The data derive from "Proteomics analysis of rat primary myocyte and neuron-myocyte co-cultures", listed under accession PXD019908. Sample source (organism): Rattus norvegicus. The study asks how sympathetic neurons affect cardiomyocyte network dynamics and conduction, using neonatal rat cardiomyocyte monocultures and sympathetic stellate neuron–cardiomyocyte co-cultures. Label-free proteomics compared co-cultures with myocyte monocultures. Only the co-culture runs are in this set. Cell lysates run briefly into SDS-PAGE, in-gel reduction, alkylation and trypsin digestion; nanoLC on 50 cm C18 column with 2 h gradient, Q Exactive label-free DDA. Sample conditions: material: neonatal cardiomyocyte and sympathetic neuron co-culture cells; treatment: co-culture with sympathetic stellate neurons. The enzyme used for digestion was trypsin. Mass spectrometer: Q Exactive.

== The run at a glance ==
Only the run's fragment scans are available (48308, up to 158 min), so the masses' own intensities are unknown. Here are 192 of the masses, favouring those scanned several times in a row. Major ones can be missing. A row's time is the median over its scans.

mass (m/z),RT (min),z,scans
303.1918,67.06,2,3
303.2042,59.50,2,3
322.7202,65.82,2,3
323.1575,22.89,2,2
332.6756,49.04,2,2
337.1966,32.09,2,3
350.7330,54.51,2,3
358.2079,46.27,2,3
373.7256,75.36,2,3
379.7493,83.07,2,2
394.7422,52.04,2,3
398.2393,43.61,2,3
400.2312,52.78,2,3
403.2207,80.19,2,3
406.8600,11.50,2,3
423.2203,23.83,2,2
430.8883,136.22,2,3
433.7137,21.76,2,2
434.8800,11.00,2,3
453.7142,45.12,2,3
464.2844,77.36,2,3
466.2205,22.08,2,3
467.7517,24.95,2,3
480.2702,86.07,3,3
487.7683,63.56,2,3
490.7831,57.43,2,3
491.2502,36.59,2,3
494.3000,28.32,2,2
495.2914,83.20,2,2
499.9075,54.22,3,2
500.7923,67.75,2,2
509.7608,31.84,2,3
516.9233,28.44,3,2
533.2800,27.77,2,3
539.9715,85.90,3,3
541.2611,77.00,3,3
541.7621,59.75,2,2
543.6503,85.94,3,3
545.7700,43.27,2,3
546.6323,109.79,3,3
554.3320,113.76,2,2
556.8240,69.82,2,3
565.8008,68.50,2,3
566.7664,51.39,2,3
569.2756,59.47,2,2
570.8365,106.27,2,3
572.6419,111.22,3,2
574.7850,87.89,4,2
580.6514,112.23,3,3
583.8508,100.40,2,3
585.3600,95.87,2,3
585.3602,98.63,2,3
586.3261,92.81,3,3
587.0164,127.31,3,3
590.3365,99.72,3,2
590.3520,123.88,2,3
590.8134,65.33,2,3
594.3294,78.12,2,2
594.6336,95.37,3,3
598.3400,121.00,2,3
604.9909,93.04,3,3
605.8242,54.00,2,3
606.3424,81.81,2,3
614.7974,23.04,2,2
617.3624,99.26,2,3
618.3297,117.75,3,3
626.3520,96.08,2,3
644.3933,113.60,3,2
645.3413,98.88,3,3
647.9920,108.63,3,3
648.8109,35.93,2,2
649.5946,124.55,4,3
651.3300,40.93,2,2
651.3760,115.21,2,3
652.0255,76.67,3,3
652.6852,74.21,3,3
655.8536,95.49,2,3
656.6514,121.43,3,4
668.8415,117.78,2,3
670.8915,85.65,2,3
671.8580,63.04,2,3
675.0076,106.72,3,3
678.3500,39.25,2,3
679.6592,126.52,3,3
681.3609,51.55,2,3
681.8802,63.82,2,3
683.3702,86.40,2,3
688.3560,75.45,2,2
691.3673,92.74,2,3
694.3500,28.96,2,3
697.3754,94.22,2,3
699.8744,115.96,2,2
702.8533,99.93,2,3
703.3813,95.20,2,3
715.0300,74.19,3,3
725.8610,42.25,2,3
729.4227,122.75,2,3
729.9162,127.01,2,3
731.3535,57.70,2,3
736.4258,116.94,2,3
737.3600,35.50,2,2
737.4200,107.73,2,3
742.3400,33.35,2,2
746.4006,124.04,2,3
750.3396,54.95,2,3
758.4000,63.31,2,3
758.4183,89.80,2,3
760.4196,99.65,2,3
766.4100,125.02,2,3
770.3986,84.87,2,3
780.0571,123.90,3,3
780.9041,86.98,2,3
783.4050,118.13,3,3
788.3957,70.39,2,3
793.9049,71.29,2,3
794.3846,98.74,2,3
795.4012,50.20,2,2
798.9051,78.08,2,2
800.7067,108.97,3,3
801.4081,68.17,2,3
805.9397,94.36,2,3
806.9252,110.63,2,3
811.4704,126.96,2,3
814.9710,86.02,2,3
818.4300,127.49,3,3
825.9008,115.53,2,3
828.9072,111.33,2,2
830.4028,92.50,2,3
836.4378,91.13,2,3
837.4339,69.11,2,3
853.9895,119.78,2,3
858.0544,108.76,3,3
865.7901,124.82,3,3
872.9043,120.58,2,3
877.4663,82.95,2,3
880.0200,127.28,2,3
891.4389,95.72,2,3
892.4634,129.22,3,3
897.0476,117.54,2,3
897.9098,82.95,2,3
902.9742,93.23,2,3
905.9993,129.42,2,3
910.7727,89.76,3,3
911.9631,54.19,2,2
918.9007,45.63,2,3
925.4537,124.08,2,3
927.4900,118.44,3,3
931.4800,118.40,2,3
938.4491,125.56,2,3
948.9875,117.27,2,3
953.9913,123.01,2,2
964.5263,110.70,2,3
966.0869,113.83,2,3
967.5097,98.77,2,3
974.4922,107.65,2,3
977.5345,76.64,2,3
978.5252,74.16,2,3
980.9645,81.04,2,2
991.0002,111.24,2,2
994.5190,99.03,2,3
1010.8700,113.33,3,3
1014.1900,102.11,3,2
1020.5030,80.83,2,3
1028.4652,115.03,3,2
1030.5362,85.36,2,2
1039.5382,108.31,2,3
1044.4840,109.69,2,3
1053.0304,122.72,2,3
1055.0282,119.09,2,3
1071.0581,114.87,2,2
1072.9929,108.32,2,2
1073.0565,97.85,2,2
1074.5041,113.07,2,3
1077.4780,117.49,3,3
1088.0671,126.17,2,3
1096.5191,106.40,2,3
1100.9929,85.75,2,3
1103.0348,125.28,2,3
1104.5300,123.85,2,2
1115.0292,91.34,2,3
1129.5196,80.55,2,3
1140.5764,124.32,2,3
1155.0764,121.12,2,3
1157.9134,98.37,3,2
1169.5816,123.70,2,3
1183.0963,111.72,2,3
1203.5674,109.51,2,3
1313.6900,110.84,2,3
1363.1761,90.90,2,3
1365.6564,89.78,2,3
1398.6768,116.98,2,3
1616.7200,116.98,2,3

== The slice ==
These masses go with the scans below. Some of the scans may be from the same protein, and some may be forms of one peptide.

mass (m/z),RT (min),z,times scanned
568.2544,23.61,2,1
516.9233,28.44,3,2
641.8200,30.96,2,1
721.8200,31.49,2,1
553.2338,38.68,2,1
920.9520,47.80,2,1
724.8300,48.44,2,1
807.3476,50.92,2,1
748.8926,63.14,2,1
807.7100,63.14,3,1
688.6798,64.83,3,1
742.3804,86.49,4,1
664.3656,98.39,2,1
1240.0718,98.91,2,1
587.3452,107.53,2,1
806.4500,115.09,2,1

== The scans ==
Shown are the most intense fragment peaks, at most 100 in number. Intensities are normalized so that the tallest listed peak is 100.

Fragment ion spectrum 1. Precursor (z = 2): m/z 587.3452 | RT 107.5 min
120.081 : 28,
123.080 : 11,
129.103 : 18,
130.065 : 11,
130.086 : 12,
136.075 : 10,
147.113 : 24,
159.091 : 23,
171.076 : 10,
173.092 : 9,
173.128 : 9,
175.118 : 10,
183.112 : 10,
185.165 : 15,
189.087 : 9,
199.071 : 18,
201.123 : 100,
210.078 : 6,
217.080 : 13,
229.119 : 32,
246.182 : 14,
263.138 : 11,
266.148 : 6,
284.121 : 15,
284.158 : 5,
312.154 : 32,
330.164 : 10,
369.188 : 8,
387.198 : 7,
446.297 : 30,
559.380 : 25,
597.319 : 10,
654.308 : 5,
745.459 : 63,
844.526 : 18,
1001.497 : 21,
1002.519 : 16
Possible sequences: {"ESLVWLSLVK": "very high, 99%"}
Ion assignments: y1 (147.113) | y2 (246.182) | y4 (446.297) | y5 (559.380) | y6 (745.459) | y7 (844.526) | b2 (217.080) | b3 (330.164) | y1-H2O (129.103) | y1-NH3 (130.086) | b2-H2O (199.071) | b3-H2O (312.154) | a2 (189.087) | internal-SL-CO (173.128) | internal-SL-H2O (183.112) | internal-SL (201.123) | imm W (159.091)

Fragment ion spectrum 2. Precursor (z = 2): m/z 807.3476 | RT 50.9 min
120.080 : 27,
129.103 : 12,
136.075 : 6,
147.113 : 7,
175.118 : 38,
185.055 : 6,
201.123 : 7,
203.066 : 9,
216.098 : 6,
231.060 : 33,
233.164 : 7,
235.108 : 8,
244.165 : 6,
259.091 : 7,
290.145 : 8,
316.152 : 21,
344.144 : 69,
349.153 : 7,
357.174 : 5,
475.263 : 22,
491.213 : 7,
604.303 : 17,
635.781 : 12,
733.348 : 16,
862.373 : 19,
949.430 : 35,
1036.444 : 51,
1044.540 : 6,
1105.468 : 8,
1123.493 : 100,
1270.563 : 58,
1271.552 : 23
Possible sequences: {"DDIFSSSEEEGKDR": "very high, 99%"}
Ion assignments: y1 (175.118) | y2 (290.145) | y4 (475.263) | y5 (604.303) | y6 (733.348) | y7 (862.373) | y8 (949.430) | y9 (1036.444) | y10 (1123.493) | y11 (1270.563) | y11 2+ (635.781) | b2 (231.060) | b3 (344.144) | b4 (491.213) | y10-H2O (1105.468) | a2 (203.066) | a3 (316.152) | internal-FS (235.108) | internal-EE (259.091) | imm F (120.080)

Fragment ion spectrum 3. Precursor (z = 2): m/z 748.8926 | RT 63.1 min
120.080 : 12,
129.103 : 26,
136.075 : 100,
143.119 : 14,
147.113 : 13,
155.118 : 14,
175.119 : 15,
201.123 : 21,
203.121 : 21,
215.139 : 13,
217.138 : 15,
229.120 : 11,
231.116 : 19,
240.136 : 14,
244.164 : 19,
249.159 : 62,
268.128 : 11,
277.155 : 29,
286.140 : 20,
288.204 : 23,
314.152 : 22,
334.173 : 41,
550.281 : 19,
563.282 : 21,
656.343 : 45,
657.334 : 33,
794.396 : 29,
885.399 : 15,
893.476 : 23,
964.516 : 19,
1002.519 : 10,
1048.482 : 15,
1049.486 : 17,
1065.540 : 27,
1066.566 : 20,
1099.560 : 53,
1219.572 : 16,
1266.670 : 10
Possible sequences: {"VMTVTAVTTTATSGR as its M+1 isotope": "high, 90%"}
Ion assignments: y1 (175.119) | y8 (794.396) | y9 (893.476) | y10 (964.516) | y11 (1065.540) | b2 (231.116) | b3-H2O (314.152) | a2 (203.121)

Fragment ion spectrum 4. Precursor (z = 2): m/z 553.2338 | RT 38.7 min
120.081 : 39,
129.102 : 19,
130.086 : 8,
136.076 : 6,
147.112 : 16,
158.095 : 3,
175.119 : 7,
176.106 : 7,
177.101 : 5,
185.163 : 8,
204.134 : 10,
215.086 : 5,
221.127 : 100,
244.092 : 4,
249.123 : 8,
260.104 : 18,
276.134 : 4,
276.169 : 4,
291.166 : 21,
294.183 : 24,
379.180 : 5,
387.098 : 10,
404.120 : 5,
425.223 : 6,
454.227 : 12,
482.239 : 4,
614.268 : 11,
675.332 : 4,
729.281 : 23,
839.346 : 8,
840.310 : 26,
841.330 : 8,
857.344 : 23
Possible sequences: {"TFQDC(cam)YSGK": "very high, 99%"}
Ion assignments: y1 (147.112) | y2 (204.134) | y3 (291.166) | y4 (454.227) | y5 (614.268) | y6 (729.281) | y7 (857.344) | b2 (249.123) | y1-H2O (129.102) | y1-NH3 (130.086) | y7-H2O (839.346) | y7-NH3 (840.310) | a2 (221.127) | internal-QD (244.092) | internal-FQ (276.134) | internal-QDC(cam) (404.120) | imm F (120.081) | imm Y (136.076)

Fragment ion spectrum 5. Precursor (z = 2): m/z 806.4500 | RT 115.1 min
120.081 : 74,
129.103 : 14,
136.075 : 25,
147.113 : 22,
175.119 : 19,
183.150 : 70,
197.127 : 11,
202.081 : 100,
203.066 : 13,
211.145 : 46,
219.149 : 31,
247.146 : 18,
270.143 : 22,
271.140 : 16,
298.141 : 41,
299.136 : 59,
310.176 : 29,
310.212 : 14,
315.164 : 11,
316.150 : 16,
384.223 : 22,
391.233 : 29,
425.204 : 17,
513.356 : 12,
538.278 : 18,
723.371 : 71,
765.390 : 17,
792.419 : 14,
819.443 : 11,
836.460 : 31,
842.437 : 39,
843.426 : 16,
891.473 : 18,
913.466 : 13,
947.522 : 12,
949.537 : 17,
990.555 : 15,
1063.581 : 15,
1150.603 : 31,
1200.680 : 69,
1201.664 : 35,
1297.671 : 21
Possible sequences: {"SNPLPLVVNTWPFK": "very high, 99%"}
Ion assignments: y1 (147.113) | y3 (391.233) | y7 (891.473) | y8 (990.555) | y10 (1200.680) | b2 (202.081) | b3 (299.136) | y1-H2O (129.103) | a3 (271.140) | internal-PLV (310.212) | imm F (120.081)

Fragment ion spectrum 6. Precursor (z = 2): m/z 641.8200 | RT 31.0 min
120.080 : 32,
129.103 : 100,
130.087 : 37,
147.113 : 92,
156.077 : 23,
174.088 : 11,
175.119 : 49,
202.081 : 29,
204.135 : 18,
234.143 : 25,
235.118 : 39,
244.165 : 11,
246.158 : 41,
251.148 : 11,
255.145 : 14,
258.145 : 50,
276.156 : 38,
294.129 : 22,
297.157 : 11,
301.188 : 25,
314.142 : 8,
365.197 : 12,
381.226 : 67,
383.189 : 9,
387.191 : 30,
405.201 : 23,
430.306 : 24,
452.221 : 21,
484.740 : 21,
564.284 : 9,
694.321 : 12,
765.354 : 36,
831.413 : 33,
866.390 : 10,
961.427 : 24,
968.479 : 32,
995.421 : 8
Possible sequences: {"NSLHNQAIEEK": "very high, 99%"}
Ion assignments: y1 (147.113) | y2 (276.156) | y3 (405.201) | y7 (831.413) | y8 (968.479) | y8 2+ (484.740) | b2 (202.081) | b4 (452.221) | b6 (694.321) | b7 (765.354) | b7 2+ (383.189) | y1-H2O (129.103) | y1-NH3 (130.087) | y2-H2O (258.145) | y3-H2O (387.191) | b3-H2O (297.157) | a2 (174.088) | internal-LH (251.148) | internal-NQA (314.142)

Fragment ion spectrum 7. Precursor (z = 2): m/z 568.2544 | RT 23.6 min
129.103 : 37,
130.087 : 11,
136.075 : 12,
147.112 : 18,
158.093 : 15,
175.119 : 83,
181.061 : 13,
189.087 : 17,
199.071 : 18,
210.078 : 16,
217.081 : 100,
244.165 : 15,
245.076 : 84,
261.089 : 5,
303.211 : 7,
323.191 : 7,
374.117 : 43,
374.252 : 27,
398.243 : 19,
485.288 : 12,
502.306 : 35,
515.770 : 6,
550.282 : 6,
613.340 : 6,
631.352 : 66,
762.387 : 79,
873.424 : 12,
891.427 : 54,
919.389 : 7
Possible sequences: {"DEEMEQAKR": "very high, 99%"}
Ion assignments: y1 (175.119) | y2 (303.211) | y3 (374.252) | y4 (502.306) | y5 (631.352) | y6 (762.387) | y7 (891.427) | b2 (245.076) | b3 (374.117) | y1-NH3 (158.093) | y4-NH3 (485.288) | y5-H2O (613.340) | y7-H2O (873.424) | a2 (217.081) | internal-EM (261.089)

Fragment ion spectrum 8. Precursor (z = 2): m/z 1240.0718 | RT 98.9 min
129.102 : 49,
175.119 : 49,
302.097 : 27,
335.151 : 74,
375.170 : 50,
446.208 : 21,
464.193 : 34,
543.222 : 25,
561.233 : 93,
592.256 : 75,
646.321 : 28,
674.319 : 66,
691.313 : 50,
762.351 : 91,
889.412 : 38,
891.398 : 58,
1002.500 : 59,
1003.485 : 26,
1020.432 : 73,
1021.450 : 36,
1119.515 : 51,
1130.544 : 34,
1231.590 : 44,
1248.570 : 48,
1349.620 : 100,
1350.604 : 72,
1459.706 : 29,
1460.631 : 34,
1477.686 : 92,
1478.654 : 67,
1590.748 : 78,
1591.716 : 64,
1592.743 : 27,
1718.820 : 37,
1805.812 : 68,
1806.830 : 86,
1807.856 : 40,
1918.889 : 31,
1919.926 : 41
Possible sequences: {"KMDADLSQLQTEVEEAVQEC(cam)R": "very high, 99%"}
Ion assignments: y1 (175.119) | y2 (335.151) | y3 (464.193) | y4 (592.256) | y5 (691.313) | y6 (762.351) | y7 (891.398) | y8 (1020.432) | y9 (1119.515) | y10 (1248.570) | y11 (1349.620) | y12 (1477.686) | y13 (1590.748) | y14 (1718.820) | y15 (1805.812) | y16 (1918.889) | b3 (375.170) | b4 (446.208) | b5 (561.233) | b6 (674.319) | b8 (889.412) | b9 (1002.500) | b10 (1130.544) | b11 (1231.590) | b13 (1459.706) | y12-NH3 (1460.631) | b5-H2O (543.222) | a6 (646.321) | internal-DAD (302.097) | y15 M+1 (1806.830)

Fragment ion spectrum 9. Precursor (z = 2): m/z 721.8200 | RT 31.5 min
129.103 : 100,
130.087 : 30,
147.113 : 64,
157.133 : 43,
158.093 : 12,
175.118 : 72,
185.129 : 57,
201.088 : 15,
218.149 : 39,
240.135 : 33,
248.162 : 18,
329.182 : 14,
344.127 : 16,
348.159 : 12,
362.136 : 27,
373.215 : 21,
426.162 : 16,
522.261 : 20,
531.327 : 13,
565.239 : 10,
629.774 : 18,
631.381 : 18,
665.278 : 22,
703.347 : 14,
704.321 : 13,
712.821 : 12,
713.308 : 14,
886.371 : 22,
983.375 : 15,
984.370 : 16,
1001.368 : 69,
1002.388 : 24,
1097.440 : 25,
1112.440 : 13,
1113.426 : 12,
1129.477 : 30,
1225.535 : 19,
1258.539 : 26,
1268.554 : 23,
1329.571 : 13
Possible sequences: {"LAEKDEEMEQAK plus a sodium ion in place of a proton (+21.982 Da), site not determined": "high, 90%"}
Ion assignments: y1 (147.113) | y2 (218.149) | y7 (886.371) | y8 (1001.368) | y9 (1129.477) | y9 2+ (565.239) | y10 (1258.539) | y10 2+ (629.774) | y11 (1329.571) | y11 2+ (665.278) | b2 (185.129) | b9 (1097.440) | y1-H2O (129.103) | y1-NH3 (130.087) | y3-NH3 (329.182) | y8-H2O (983.375) | y8-NH3 (984.370) | y9-NH3 (1112.440) | a2 (157.133) | parent-H2O 2+ (712.821) | parent-NH3 2+ (713.308) | internal-AE (201.088)

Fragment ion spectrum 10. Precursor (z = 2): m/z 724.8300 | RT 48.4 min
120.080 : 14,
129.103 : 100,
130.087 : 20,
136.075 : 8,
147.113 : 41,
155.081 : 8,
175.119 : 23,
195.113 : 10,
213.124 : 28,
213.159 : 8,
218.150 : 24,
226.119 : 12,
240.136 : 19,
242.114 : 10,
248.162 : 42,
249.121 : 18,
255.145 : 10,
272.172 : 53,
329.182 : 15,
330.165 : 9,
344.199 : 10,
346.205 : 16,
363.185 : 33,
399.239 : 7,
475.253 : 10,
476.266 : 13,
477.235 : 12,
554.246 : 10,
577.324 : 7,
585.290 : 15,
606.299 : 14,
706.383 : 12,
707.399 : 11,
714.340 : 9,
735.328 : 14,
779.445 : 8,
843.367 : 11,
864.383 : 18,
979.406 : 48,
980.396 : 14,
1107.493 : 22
Possible sequences: {"(fo)-LAEKDEEMEQAK": "high, 90%"}
Ion assignments: y1 (147.113) | y2 (218.150) | y3 (346.205) | y4 (475.253) | y5 (606.299) | y6 (735.328) | y7 (864.383) | y8 (979.406) | y9 (1107.493) | y9 2+ (554.246) | b2 (213.124) | b5 (585.290) | b6 (714.340) | b7 (843.367) | y1-H2O (129.103) | y1-NH3 (130.087) | y3-NH3 (329.182) | b2-H2O (195.113)

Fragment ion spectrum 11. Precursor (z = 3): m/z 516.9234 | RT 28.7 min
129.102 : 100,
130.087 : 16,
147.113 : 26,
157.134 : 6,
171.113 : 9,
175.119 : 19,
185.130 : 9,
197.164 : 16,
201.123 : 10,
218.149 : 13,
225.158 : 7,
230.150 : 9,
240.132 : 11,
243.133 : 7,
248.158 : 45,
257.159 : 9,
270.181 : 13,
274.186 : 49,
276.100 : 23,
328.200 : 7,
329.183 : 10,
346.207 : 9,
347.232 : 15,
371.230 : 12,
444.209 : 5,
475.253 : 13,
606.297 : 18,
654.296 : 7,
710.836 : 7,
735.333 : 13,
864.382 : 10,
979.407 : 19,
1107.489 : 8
Against scan 10, the neutral mass is about 100.10 Da heavier. The peaks in common include scan 10's y2, y3, y4, y5, y6, y7, y8 and y9.
Possible sequences: {"KLAEKDEEMEQAK": "very high, 99%"}
Ion assignments: y1 (147.113) | y2 (218.149) | y3 (346.207) | y4 (475.253) | y5 (606.297) | y6 (735.333) | y7 (864.382) | y8 (979.407) | y9 (1107.489) | y11 2+ (654.296) | y12 2+ (710.836) | y1-H2O (129.102) | y1-NH3 (130.087) | y2-NH3 (201.123) | y3-H2O (328.200) | y3-NH3 (329.183) | b2-NH3 (225.158) | internal-AEKD (444.209)

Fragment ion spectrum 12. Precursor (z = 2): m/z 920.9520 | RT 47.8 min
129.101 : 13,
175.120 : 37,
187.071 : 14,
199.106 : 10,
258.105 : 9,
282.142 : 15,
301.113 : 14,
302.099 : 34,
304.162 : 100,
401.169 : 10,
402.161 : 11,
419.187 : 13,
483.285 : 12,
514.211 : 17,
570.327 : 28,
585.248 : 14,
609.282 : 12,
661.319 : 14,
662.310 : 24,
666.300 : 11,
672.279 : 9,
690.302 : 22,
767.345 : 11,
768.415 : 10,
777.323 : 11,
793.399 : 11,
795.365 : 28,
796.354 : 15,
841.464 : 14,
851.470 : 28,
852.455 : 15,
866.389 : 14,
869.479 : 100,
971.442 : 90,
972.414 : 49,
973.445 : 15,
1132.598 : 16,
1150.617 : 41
Possible sequences: {"KPASVSPTTPPSPTEGEAS as its M+1 isotope": "high, 90%"}
Ion assignments: y7 (690.302) | y8 (777.323) | y10 (971.442) | b5 (483.285) | b6 (570.327) | b8 (768.415) | b9 (869.479) | b12 (1150.617) | y7-H2O (672.279) | b9-H2O (851.470) | b9-NH3 (852.455) | b12-H2O (1132.598) | internal-EG (187.071)

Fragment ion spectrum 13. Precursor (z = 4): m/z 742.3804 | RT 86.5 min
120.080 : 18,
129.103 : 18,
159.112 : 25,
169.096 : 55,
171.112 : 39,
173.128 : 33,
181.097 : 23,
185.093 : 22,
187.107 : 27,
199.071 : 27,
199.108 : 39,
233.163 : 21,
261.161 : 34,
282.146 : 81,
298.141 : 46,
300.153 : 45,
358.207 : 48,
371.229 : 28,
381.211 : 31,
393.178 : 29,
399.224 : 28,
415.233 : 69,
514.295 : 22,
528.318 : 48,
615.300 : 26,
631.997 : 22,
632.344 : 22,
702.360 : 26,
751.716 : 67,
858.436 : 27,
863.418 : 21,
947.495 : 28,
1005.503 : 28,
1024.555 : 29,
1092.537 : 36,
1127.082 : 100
Possible sequences: {"VSEPTTVPFDVRPGGVVHSFSQDIGPGGK": "high, 90%"}
Ion assignments: y3 (261.161) | y4 (358.207) | y5 (415.233) | y6 (528.318) | y9 (858.436) | y10 (1005.503) | y11 (1092.537) | y19 2+ (947.495) | y19 3+ (631.997) | y22 2+ (1127.082) | y22 3+ (751.716) | b2 (187.107) | b6 (615.300) | y1-H2O (129.103) | b2-H2O (169.096) | b3-H2O (298.141) | a2 (159.112) | internal-IG (171.112) | internal-PT-H2O (181.097) | internal-PT (199.108) | internal-PTTV (399.224) | imm F (120.080)

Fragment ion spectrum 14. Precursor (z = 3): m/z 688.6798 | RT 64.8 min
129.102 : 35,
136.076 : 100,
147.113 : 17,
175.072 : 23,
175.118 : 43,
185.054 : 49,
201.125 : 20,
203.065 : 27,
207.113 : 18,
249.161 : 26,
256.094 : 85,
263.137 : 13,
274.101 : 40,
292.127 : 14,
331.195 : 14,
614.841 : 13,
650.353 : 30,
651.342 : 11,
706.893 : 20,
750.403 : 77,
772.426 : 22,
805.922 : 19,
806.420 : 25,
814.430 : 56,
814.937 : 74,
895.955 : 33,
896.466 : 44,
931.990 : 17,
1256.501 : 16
Possible sequences: {"DSAYQSIAHYRPISNVSR": "very high, 99%"}
Ion assignments: y1 (175.118) | y7 (772.426) | y11 2+ (650.353) | y12 2+ (706.893) | y13 2+ (750.403) | y14 2+ (814.430) | y15 2+ (895.955) | b2 (203.065) | b3 (274.101) | y14-NH3 2+ (805.922) | b2-H2O (185.054) | b3-H2O (256.094) | a2 (175.072) | internal-YQ (292.127) | imm Y (136.076) | y14-NH3 2+ M+1 (806.420) | y14 2+ M+1 (814.937)

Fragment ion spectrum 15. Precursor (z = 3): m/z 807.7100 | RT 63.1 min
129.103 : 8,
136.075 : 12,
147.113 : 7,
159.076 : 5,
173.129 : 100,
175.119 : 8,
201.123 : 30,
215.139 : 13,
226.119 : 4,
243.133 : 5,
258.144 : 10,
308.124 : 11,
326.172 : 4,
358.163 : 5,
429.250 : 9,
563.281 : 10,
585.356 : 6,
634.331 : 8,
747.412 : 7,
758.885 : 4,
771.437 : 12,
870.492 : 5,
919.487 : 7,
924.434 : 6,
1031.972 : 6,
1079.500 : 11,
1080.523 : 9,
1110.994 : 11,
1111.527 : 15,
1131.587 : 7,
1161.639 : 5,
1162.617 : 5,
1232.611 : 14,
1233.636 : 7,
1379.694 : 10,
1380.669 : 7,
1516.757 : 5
Possible sequences: {"SLGTSEDSQHFTC(cam)TVWRPQGK": "very high, 99%"}
Ion assignments: y1 (147.113) | y4 (429.250) | y5 (585.356) | y6 (771.437) | y7 (870.492) | y9 (1131.587) | y10 (1232.611) | y11 (1379.694) | y12 (1516.757) | y12 2+ (758.885) | y17 2+ (1031.972) | y19 2+ (1110.994) | b2 (201.123) | b3 (258.144) | y1-H2O (129.103) | a2 (173.129) | internal-GT (159.076) | internal-PQ (226.119)

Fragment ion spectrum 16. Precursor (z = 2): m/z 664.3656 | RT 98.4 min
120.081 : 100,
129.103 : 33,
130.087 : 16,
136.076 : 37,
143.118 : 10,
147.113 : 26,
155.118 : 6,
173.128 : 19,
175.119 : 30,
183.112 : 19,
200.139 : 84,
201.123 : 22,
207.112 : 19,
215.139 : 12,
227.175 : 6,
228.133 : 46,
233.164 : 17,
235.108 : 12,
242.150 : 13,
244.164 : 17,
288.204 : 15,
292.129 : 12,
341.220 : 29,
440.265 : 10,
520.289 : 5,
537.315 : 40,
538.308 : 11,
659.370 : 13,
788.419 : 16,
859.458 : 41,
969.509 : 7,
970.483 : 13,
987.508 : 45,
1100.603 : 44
Possible sequences: {"NLLQAELEELR": "low, 50%", "NLLQAEIEELR": "low, 50%"}
Ion assignments, assuming the first: y1 (175.119) | y2 (288.204) | y5 (659.370) | y6 (788.419) | y7 (859.458) | y8 (987.508) | y9 (1100.603) | b2 (228.133) | b3 (341.220) | y8-H2O (969.509) | y8-NH3 (970.483) | a2 (200.139) | internal-LL (227.175) | internal-LQ (242.150)

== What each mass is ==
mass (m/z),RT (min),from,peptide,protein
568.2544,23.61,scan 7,DEEMEQAKR,Myh7 (or a close relative)
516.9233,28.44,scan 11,KLAEKDEEMEQAK,Myh7 (or a close relative)
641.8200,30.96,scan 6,NSLHNQAIEEK,Aga
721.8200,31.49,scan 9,LAEKDEEMEQAK with a sodium ion in place of a proton (+21.982 Da); the site is not settled,Myh7 (or a close relative)
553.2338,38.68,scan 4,TFQDC(cam)YSGK,Echs1
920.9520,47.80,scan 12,KPASVSPTTPPSPTEGEAS as its M+1 isotope,Dync1li1
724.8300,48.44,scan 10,(fo)-LAEKDEEMEQAK,Myh7 (or a close relative)
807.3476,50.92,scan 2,DDIFSSSEEEGKDR,Emd
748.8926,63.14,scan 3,VMTVTAVTTTATSGR as its M+1 isotope,Hdgfl2
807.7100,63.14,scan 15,SLGTSEDSQHFTC(cam)TVWRPQGK,Mydgf
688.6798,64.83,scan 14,DSAYQSIAHYRPISNVSR,a variant or close relative of Emd
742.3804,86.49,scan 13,VSEPTTVPFDVRPGGVVHSFSQDIGPGGK,Mydgf
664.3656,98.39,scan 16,NLLQAELEELR (I or L uncertain),Myh7
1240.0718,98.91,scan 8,KMDADLSQLQTEVEEAVQEC(cam)R,Myh7 (or a close relative)
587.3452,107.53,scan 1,ESLVWLSLVK,Dera
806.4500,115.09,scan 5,SNPLPLVVNTWPFK,Aga

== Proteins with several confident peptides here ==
- Scans 2 and 14: 2 peptides of Emerin (Emd, Q63190) or of its close relatives.
- Scans 5 and 6: 2 peptides of N(4)-(Beta-N-acetylglucosaminyl)-L-asparaginase (Aga, P30919). These scans cover residues 24-37 and 331-341 of its 345 residues.
- Scans 7, 8, 9, 10, 11 and 16: 5 peptides of Myosin-7 (Myh7, P02564). These scans cover residues 1575-1588, 1679-1689 and 1729-1749 of its 1935 residues. 4 of the peptides could also come from a close relative.
- Scans 13 and 15: 2 peptides of Myeloid-derived growth factor (Mydgf, A0A8I5ZTQ0). These scans cover residues 25-53 and 73-93 of its 166 residues.